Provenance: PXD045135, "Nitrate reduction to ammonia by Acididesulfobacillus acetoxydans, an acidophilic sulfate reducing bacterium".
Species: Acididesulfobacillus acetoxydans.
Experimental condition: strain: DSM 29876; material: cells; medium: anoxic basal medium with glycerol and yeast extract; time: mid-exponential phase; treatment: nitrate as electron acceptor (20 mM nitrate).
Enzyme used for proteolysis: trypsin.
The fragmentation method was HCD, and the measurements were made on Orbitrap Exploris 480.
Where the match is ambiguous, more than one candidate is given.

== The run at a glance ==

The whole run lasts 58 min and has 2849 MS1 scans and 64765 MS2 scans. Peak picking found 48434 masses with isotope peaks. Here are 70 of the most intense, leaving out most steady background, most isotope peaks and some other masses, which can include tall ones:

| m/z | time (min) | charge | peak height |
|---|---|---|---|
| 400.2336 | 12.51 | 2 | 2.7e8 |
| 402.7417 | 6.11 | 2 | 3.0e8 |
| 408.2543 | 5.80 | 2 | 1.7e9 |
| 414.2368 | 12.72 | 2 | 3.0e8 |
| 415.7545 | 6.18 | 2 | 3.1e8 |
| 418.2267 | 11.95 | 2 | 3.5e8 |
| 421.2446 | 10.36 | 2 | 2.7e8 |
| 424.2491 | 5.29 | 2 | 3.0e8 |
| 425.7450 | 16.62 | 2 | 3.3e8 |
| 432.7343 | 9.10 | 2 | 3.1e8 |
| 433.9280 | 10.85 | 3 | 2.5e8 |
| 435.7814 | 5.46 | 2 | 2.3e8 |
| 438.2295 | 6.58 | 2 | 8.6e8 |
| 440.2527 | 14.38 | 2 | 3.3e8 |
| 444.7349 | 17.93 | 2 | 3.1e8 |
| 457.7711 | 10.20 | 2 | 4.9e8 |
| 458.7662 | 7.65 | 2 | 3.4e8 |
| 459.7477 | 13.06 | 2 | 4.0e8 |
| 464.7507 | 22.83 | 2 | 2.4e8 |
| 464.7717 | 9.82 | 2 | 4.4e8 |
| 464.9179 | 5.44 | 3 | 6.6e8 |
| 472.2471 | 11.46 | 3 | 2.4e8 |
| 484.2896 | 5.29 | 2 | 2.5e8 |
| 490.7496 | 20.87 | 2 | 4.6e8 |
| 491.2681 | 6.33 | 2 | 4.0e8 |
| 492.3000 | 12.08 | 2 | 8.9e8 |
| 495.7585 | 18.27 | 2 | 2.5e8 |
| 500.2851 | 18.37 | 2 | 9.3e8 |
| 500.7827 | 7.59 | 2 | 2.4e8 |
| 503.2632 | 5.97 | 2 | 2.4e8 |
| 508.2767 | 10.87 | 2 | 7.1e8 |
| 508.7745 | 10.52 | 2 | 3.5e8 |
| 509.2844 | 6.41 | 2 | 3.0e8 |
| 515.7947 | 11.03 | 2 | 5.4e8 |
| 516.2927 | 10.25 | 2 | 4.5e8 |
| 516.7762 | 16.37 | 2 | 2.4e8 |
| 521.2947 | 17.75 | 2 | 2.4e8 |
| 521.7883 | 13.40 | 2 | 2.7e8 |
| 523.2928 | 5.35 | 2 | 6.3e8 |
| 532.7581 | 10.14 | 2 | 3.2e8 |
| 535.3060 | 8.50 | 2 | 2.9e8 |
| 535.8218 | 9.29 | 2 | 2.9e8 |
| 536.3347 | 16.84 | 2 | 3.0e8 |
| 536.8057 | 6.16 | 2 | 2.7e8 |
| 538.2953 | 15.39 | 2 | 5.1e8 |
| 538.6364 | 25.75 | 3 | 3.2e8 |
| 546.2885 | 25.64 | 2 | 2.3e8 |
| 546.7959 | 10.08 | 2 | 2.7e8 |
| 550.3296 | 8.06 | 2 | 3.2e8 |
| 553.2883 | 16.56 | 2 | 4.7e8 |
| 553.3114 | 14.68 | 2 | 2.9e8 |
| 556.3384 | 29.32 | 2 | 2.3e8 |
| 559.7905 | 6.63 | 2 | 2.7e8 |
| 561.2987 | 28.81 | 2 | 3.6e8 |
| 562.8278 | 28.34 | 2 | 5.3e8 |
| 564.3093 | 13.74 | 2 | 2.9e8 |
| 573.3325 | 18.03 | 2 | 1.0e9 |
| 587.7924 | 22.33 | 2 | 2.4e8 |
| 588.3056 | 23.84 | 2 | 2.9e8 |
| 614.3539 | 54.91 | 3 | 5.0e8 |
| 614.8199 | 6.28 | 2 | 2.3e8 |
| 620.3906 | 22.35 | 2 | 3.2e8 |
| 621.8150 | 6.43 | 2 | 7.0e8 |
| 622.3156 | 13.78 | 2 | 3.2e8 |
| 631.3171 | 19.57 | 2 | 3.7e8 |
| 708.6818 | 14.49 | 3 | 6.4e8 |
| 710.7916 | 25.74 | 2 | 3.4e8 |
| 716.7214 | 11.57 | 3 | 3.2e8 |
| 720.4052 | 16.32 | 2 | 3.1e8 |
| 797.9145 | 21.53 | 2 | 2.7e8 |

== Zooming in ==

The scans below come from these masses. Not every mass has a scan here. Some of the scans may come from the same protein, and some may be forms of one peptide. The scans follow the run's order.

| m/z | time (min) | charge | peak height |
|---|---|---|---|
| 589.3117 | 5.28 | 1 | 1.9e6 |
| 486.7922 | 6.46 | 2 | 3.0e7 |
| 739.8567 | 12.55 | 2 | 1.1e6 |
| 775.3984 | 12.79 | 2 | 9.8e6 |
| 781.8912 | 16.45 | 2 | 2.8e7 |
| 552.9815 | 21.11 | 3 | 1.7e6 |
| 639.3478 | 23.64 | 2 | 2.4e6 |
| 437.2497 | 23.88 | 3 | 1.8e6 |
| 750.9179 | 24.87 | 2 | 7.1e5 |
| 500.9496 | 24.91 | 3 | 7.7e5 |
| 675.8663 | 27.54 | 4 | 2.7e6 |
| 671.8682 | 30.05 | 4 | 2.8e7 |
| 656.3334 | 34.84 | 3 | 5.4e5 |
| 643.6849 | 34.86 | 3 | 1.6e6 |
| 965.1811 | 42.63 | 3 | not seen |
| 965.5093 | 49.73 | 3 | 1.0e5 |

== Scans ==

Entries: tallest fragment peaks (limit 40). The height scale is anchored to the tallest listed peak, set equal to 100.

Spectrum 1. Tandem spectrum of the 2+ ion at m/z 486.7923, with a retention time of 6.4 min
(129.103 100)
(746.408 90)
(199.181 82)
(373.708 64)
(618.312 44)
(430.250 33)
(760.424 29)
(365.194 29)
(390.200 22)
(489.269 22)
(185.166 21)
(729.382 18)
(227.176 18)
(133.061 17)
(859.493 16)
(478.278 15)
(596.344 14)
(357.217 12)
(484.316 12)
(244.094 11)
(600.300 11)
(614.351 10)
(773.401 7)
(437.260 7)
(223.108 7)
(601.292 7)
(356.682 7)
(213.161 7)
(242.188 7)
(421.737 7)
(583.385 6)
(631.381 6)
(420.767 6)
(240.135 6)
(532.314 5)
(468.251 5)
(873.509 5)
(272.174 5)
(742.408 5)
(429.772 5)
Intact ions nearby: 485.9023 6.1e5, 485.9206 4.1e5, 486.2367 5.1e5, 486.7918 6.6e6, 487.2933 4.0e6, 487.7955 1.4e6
Matched peaks:
m/z 133.061: y1
m/z 199.181: a2
m/z 227.176: b2
m/z 242.188: int(LK)
m/z 244.094: y2-H2O
m/z 357.217: int(KEV)
m/z 365.194: y6-NH3²⁺
m/z 373.708: y6²⁺
m/z 390.200: y3
m/z 420.767: b7²⁺
m/z 421.737: y7-NH3²⁺
m/z 430.250: y7²⁺
m/z 478.278: parent-NH3²⁺
m/z 484.316: b4
m/z 489.269: y4
m/z 583.385: b5
m/z 600.300: y5-H2O
m/z 618.312: y5
m/z 729.382: y6-NH3
m/z 746.408: y6
m/z 859.493: y7
Top hit: LLKEVKEN
ID confidence: secure
Source protein: 4-hydroxy-tetrahydrodipicolinate synthase (dapA, A0A8S0X6H2)

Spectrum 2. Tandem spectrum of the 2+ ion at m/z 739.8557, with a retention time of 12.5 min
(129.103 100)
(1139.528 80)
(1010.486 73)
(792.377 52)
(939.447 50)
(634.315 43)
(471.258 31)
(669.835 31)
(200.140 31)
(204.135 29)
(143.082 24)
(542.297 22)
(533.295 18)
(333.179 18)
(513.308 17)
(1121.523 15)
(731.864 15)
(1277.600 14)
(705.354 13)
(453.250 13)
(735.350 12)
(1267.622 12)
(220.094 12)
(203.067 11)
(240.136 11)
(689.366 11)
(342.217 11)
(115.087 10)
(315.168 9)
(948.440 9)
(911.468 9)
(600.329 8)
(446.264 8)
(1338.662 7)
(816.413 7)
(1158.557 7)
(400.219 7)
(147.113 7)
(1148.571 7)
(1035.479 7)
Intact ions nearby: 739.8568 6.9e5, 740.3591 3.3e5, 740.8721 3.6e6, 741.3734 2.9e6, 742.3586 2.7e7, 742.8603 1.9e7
Matched peaks:
m/z 115.087: a2
m/z 143.082: b2
m/z 203.067: y2-NH3
m/z 220.094: y2
m/z 400.219: b4
m/z 513.308: b5
m/z 600.329: b6
m/z 816.413: b8
m/z 911.468: b9-H2O
m/z 1158.557: b11
Top hit: AAEKISESLNDTNS
ID confidence: probable
Source protein: Ribosomal RNA small subunit methyltransferase H (rsmH, A0A8S0XCW9)

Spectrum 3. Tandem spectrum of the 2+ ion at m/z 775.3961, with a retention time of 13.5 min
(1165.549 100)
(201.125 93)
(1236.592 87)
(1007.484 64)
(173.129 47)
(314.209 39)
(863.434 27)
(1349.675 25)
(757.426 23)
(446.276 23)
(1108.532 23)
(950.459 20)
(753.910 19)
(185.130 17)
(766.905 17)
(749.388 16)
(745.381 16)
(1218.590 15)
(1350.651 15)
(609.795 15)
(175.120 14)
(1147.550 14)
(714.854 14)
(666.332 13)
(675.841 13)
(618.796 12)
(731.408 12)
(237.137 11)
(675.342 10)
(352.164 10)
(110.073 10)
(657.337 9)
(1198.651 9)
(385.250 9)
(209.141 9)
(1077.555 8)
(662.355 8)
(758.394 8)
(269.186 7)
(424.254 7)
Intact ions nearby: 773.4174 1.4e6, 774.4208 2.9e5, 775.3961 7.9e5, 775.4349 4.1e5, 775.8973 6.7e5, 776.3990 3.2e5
Matched peaks:
m/z 173.129: a2
m/z 175.120: y1
m/z 185.130: int(IA)
m/z 201.125: b2
m/z 314.209: b3
m/z 385.250: b4
m/z 424.254: b5-H2O
m/z 446.276: y4
m/z 609.795: y13-H2O²⁺
m/z 618.796: y13²⁺
m/z 662.355: y6
m/z 666.332: y14-H2O²⁺
m/z 675.342: y14²⁺
m/z 675.841: y14²⁺ M+1
m/z 749.388: y7
m/z 863.434: y8
m/z 950.459: y9
m/z 1007.484: y10
m/z 1108.532: y11
m/z 1147.550: y12-H2O
m/z 1165.549: y12
m/z 1218.590: y13-H2O
m/z 1236.592: y13
m/z 1349.675: y14
Top hit: TVIAGTGSNSTDASIR
ID confidence: secure
Source protein: 4-hydroxy-tetrahydrodipicolinate synthase (dapA, A0A8S0X6H2)

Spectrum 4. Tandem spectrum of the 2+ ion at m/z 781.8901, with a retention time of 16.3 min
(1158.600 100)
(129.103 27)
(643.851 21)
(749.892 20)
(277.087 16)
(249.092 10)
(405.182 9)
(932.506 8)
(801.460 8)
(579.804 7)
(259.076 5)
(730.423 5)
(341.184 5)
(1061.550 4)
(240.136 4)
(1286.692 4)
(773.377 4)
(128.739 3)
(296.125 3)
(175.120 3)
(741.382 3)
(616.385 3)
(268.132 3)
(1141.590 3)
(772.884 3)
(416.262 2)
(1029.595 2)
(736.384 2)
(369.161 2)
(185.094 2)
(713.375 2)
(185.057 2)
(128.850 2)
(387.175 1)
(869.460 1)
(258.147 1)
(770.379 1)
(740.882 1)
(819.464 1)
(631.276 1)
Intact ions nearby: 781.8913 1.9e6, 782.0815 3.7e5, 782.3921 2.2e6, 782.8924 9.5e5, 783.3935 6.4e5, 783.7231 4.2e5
Matched peaks:
m/z 175.120: y1
m/z 240.136: int(EK-H2O)
m/z 249.092: a2
m/z 258.147: int(EK)
m/z 259.076: b2-H2O
m/z 277.087: b2
m/z 341.184: b3-CH4SO
m/z 387.175: b3-H2O
m/z 405.182: b3
m/z 416.262: y4
m/z 579.804: y11²⁺
m/z 616.385: y6
m/z 631.276: b5
m/z 643.851: y12²⁺
m/z 730.423: y7
m/z 749.892: parent-CH4SO²⁺
m/z 772.884: parent-H2O²⁺
m/z 773.377: parent-NH3²⁺
m/z 801.460: y8
m/z 932.506: y9
m/z 1061.550: y10
m/z 1141.590: y11-NH3
m/z 1158.600: y11
m/z 1286.692: y12
Top hit: M[Oxidation]EKPEMANSLGAIR
ID confidence: secure
Source protein: Asp23 family, cell envelope-related function (DEACI_2502, A0A8S0X617)

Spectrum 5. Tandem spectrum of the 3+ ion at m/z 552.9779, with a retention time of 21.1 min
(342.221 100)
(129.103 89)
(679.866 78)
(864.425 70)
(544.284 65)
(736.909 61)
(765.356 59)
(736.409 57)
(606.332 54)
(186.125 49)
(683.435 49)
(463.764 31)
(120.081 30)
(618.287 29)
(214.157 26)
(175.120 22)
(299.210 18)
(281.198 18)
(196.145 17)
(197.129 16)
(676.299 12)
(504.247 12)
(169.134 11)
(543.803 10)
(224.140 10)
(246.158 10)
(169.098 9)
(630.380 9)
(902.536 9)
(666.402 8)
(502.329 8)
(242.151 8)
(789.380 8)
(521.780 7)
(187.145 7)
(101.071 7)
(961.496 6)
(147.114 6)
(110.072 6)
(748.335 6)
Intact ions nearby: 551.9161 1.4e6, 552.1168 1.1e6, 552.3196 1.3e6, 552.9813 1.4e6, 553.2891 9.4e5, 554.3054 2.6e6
Matched peaks:
m/z 101.071: immonium Q
m/z 120.081: immonium F
m/z 169.098: b2-NH3
m/z 175.120: y1
m/z 186.125: b2
m/z 281.198: b3-H2O
m/z 299.210: b3
m/z 342.221: y6²⁺
m/z 463.764: y8²⁺
m/z 606.332: y11²⁺
m/z 666.402: y6-NH3
m/z 679.866: y12²⁺
m/z 683.435: y6
m/z 736.409: y13²⁺
m/z 736.909: y13²⁺ M+1
Top hit: GKLFGLDQDPAAIRR
ID confidence: probable
Source protein: Ribosomal RNA small subunit methyltransferase H (rsmH, A0A8S0XCW9)
Another precursor seems to contribute: QIVFNEEAR/2 at m/z 553.29, with b2 242.151, y2 246.158, y4 504.247, y5 618.287, y6 765.356, y7 864.425

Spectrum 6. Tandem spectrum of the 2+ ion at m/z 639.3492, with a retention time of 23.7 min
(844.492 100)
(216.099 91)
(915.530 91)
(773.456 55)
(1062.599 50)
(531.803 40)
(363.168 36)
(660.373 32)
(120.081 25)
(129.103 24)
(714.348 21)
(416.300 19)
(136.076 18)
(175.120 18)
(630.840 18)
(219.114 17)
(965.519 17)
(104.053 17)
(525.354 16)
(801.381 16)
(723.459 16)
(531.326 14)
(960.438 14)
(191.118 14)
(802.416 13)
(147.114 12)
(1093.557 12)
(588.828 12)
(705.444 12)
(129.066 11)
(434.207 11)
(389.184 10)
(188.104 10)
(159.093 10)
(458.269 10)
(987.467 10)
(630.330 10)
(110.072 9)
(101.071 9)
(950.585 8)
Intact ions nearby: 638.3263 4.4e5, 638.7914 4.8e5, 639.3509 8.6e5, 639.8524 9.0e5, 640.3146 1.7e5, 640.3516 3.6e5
Matched peaks:
m/z 120.081: immonium F
m/z 175.120: y1
m/z 188.104: a2
m/z 191.118: int(FA-CO)
m/z 216.099: b2
m/z 219.114: int(FA)
m/z 363.168: b3
m/z 416.300: y3
m/z 434.207: b4
m/z 458.269: y8²⁺
m/z 531.326: y4
m/z 531.803: y9²⁺
m/z 588.828: y10²⁺
m/z 630.840: parent-NH3²⁺
m/z 660.373: y5
m/z 773.456: y6
m/z 844.492: y7
m/z 915.530: y8
m/z 1062.599: y9
Top hit: TNFAALEDKLR
ID confidence: secure
Source protein: Ribosomal RNA small subunit methyltransferase H (rsmH, A0A8S0XCW9)

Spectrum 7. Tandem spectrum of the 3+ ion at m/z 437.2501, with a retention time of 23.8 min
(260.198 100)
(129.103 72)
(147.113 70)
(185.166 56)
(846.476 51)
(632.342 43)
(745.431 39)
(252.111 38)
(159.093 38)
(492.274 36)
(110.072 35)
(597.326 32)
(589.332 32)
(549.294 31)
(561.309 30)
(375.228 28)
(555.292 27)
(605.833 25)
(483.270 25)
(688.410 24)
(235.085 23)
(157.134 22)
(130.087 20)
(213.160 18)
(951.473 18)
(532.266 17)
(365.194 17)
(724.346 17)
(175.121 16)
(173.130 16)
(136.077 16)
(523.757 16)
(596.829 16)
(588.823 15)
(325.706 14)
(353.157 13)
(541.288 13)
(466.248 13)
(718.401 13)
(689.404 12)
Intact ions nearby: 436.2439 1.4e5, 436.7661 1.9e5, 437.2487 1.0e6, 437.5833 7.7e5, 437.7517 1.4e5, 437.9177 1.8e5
Matched peaks:
m/z 110.072: immonium H
m/z 129.103: y1-H2O
m/z 130.087: y1-NH3
m/z 147.113: y1
m/z 159.093: immonium W
m/z 185.166: a2
m/z 213.160: b2
m/z 252.111: int(NH)
m/z 260.198: y2
m/z 353.157: int(NHT)
m/z 365.194: int(LNH)
m/z 375.228: y3
m/z 483.270: y8-H2O²⁺
m/z 492.274: y8²⁺
m/z 549.294: y9²⁺
m/z 561.309: y4
m/z 596.829: y10-H2O²⁺
m/z 597.326: y10-NH3²⁺
m/z 605.833: y10²⁺
m/z 632.342: y5
m/z 745.431: y6
m/z 846.476: y7
Top hit: VLNHTLAWDLK
ID confidence: secure
Source protein: DUF2442 domain-containing protein (DEACI_3338, A0A8S0W9J9)

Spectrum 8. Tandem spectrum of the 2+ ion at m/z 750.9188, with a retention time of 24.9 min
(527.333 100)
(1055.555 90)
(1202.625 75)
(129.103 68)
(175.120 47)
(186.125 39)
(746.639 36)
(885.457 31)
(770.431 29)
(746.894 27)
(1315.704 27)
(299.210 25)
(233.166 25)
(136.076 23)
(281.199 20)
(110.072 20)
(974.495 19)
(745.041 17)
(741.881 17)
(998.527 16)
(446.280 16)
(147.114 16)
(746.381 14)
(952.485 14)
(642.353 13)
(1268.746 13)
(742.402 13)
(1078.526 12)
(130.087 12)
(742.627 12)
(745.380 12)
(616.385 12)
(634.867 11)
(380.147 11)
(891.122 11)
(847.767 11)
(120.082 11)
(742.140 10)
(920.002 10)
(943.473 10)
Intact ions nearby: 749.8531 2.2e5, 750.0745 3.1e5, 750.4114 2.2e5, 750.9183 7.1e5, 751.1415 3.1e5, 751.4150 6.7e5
Compared with scan 5, this peptide measures about 156.09 Da lighter. Recurring here: that scan's b2, b3 and y1. Shifted by that mass: that scan's y6 to 527.333 (y5 here).
Matched peaks:
m/z 120.082: immonium F
m/z 175.120: y1
m/z 186.125: b2
m/z 281.199: b3-H2O
m/z 299.210: b3
m/z 446.280: b4
m/z 527.333: y5
m/z 616.385: b6
m/z 642.353: y6
m/z 742.402: parent-NH3²⁺
m/z 770.431: y7
m/z 885.457: y8
m/z 974.495: b9
m/z 998.527: y9
m/z 1055.555: y10
m/z 1202.625: y11
m/z 1315.704: y12
Top hit: GKLFGLDQDPAAIR
ID confidence: secure
Source protein: Ribosomal RNA small subunit methyltransferase H (rsmH, A0A8S0XCW9)

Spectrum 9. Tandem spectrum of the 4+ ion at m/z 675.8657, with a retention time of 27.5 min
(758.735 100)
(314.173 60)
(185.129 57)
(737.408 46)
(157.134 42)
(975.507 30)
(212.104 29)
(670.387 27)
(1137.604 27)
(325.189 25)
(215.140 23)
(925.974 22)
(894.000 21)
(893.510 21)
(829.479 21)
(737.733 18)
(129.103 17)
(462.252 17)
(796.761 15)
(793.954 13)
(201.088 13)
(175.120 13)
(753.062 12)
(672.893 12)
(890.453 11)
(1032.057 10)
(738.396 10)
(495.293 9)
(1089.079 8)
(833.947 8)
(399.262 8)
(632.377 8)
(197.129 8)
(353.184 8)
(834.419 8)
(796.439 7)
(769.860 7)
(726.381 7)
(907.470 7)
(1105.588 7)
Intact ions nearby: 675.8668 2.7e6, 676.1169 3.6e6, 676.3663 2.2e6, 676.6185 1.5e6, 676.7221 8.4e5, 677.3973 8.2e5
Matched peaks:
m/z 157.134: a2
m/z 175.120: y1
m/z 185.129: b2
m/z 201.088: int(AE)
m/z 212.104: int(PN)
m/z 314.173: b3
m/z 325.189: int(IPN)
m/z 495.293: int(PNIVA)
m/z 632.377: y5
m/z 726.381: y20³⁺
m/z 758.735: y21³⁺
m/z 769.860: y14²⁺
m/z 796.439: y22³⁺
m/z 890.453: y16²⁺
m/z 907.470: y7
m/z 925.974: y17²⁺
m/z 975.507: y18²⁺
m/z 1032.057: y19²⁺
m/z 1089.079: y20²⁺
m/z 1137.604: y21²⁺
Top hit: LAEIPNIVALKEAAGSTDQM[Oxidation]SELKR
ID confidence: secure
Source protein: 4-hydroxy-tetrahydrodipicolinate synthase (dapA, A0A8S0X6H2)

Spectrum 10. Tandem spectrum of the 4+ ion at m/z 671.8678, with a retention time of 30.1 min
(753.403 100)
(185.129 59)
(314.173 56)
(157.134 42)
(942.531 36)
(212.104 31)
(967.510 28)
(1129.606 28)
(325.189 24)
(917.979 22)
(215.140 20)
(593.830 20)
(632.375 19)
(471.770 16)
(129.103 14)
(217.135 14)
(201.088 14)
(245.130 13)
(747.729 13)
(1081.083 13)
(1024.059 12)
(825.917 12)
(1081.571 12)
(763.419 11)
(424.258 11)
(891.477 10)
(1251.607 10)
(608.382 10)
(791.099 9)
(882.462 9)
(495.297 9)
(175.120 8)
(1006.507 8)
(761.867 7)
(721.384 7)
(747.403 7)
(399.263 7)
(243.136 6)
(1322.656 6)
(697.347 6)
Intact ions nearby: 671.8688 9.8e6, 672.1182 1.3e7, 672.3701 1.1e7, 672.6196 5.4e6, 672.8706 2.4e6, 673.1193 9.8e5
Relative to scan 9, the neutral mass is about 15.99 Da lighter. The peaks in common include that scan's b2, b3, y1 and y5. Shifted by that mass, divided by the ion's charge: that scan's y7 to 891.477, y14²⁺ to 761.867, y16²⁺ to 882.462, y17²⁺ to 917.979, y18²⁺ to 967.510.
Matched peaks:
m/z 157.134: a2
m/z 175.120: y1
m/z 185.129: b2
m/z 201.088: int(AE)
m/z 212.104: int(PN)
m/z 215.140: int(EI-CO)
m/z 243.136: int(EI)
m/z 314.173: b3
m/z 325.189: int(IPN)
m/z 424.258: int(PNIV)
m/z 495.297: int(PNIVA)
m/z 608.382: int(PNIVAL)
m/z 632.375: y5
m/z 697.347: y13²⁺
m/z 753.403: y21³⁺
m/z 761.867: y14²⁺
m/z 763.419: y6
m/z 791.099: y22³⁺
m/z 825.917: y15²⁺
m/z 882.462: y16²⁺
m/z 891.477: y7
m/z 917.979: y17²⁺
m/z 967.510: y18²⁺
m/z 1006.507: y8
m/z 1024.059: y19²⁺
m/z 1081.083: y20²⁺
m/z 1129.606: y21²⁺
m/z 1251.607: y11
m/z 1322.656: y12
Top hit: LAEIPNIVALKEAAGSTDQMSELKR
ID confidence: secure
Source protein: 4-hydroxy-tetrahydrodipicolinate synthase (dapA, A0A8S0X6H2)

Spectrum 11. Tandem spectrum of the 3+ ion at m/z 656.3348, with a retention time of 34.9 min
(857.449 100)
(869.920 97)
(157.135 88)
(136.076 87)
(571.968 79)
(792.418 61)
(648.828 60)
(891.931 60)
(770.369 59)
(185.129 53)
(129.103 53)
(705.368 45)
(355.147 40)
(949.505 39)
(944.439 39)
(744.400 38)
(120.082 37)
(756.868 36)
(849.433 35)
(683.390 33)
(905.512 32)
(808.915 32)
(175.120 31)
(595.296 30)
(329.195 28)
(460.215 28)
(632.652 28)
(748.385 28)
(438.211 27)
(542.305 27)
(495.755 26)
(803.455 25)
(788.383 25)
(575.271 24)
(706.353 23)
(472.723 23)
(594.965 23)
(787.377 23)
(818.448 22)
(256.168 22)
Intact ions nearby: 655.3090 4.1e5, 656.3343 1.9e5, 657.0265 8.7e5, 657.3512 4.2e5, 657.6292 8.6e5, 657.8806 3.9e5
Matched peaks:
m/z 136.076: immonium Y
m/z 157.135: a2
m/z 175.120: y1
m/z 185.129: b2
m/z 256.168: b3
m/z 329.195: y3
m/z 542.305: y5
m/z 632.652: y17³⁺
m/z 705.368: y6
m/z 706.353: y12²⁺
m/z 756.868: y13²⁺
m/z 818.448: y7
m/z 891.931: y16²⁺
m/z 949.505: y8
Top hit: ALAQATDLPVMLYNVPGR, carrying a calcium ion in place of two protons (+37.947 Da) at an undetermined site
ID confidence: probable
Source protein: 4-hydroxy-tetrahydrodipicolinate synthase (dapA, A0A8S0X6H2)

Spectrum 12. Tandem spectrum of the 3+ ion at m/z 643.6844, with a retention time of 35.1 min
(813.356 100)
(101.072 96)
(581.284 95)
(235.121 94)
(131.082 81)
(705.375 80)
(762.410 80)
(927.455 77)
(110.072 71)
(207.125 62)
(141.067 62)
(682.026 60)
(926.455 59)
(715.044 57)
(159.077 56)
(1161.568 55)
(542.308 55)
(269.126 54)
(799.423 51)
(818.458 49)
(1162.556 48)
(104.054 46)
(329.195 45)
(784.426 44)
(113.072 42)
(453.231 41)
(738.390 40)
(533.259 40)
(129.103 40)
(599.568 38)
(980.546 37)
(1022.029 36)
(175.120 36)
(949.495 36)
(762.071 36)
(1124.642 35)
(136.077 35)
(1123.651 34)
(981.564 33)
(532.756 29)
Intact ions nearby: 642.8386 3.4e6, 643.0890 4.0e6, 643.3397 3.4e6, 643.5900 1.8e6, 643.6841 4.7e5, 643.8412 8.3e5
Compared with scan 11, the neutral mass is about 37.95 Da lighter. Recurring here: scan 11's y1, y3, y5, y6, y7 and y8.
Matched peaks:
m/z 101.072: immonium Q
m/z 104.054: immonium M
m/z 136.077: immonium Y
m/z 175.120: y1
m/z 329.195: y3
m/z 542.308: y5
m/z 705.375: y6
m/z 784.426: b8
m/z 818.458: y7
m/z 949.495: y8
m/z 980.546: b10
Top hit: ALAQATDLPVMLYNVPGR
ID confidence: probable
Source protein: 4-hydroxy-tetrahydrodipicolinate synthase (dapA, A0A8S0X6H2)

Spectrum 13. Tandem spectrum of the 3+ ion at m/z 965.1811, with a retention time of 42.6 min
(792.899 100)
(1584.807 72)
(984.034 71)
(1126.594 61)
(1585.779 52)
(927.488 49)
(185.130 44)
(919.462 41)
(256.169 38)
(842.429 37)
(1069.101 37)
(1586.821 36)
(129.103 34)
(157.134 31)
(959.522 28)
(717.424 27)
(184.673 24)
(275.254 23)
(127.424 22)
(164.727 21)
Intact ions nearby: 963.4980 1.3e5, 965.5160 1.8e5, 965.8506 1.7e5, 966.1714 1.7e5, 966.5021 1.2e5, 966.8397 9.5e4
Matched peaks:
m/z 157.134: a2
m/z 185.130: b2
m/z 256.169: b3
m/z 792.899: y13²⁺
m/z 842.429: y14²⁺
m/z 919.462: y8
m/z 927.488: b10
m/z 959.522: parent-NH3³⁺
m/z 984.034: y17²⁺
m/z 1069.101: y19²⁺
m/z 1126.594: y20²⁺
m/z 1584.807: y13
Top hit: LAAETGVDGILAVVPYYNKPSQDGLFR
ID confidence: probable
Source protein: 4-hydroxy-tetrahydrodipicolinate synthase (dapA, A0A8S0X6H2)

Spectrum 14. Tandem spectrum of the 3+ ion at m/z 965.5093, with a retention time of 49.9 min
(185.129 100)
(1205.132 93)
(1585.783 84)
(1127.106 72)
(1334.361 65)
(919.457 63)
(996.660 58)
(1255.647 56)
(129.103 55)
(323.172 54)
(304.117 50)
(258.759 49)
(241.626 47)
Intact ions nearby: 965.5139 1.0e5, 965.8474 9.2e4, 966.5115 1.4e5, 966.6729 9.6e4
Against scan 13, this peptide measures about 0.98 Da heavier. Shared peaks include scan 13's b2 and y8. Moved by the same mass: that scan's y13 to 1585.783.
Matched peaks:
m/z 185.129: b2
m/z 919.457: y8
m/z 1205.132: y22²⁺
m/z 1255.647: y23²⁺
m/z 1585.783: y13
Top hit: LAAETGVDGILAVVPYYN[Deamidated]KPSQDGLFR
ID confidence: uncertain
Source protein: 4-hydroxy-tetrahydrodipicolinate synthase (dapA, A0A8S0X6H2), if the peptide is right

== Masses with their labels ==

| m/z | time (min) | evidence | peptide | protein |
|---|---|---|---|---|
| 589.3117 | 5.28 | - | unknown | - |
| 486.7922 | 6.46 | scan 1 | LLKEVKEN | dapA |
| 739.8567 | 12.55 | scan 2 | AAEKISESLNDTNS | rsmH |
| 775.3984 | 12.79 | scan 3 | TVIAGTGSNSTDASIR | dapA |
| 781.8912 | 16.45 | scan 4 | M[Oxidation]EKPEMANSLGAIR | Asp23 family, cell envelope-related function (A0A8S0X617) |
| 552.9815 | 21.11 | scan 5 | GKLFGLDQDPAAIRR | rsmH |
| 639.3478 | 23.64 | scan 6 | TNFAALEDKLR | rsmH |
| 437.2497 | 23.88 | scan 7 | VLNHTLAWDLK | DUF2442 domain-containing protein (A0A8S0W9J9) |
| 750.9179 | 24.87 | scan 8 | GKLFGLDQDPAAIR | rsmH |
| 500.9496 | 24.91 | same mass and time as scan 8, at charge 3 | GKLFGLDQDPAAIR | rsmH |
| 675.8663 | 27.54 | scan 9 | LAEIPNIVALKEAAGSTDQM[Oxidation]SELKR | dapA |
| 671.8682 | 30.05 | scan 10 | LAEIPNIVALKEAAGSTDQMSELKR | dapA |
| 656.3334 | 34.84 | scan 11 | ALAQATDLPVMLYNVPGR plus a calcium ion in place of two protons (+37.947 Da), site not determined | dapA |
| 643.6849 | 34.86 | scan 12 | ALAQATDLPVMLYNVPGR | dapA |
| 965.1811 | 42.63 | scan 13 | LAAETGVDGILAVVPYYNKPSQDGLFR | dapA |
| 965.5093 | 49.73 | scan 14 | LAAETGVDGILAVVPYYN[Deamidated]KPSQDGLFR (uncertain) | dapA, if the peptide is right |

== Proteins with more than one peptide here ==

- Scans 1, 3, 9, 10, 11, 12 and 13: 5 peptides of 4-hydroxy-tetrahydrodipicolinate synthase (dapA, A0A8S0X6H2). These scans cover residues 76-91, 95-121, 125-142, 155-179 and 288-295 of its 295 residues. Scan 14 may belong here too.
- Scans 2, 5, 6 and 8: 4 peptides of Ribosomal RNA small subunit methyltransferase H (rsmH, A0A8S0XCW9). These scans cover residues 112-126, 142-152 and 371-384 of its 384 residues.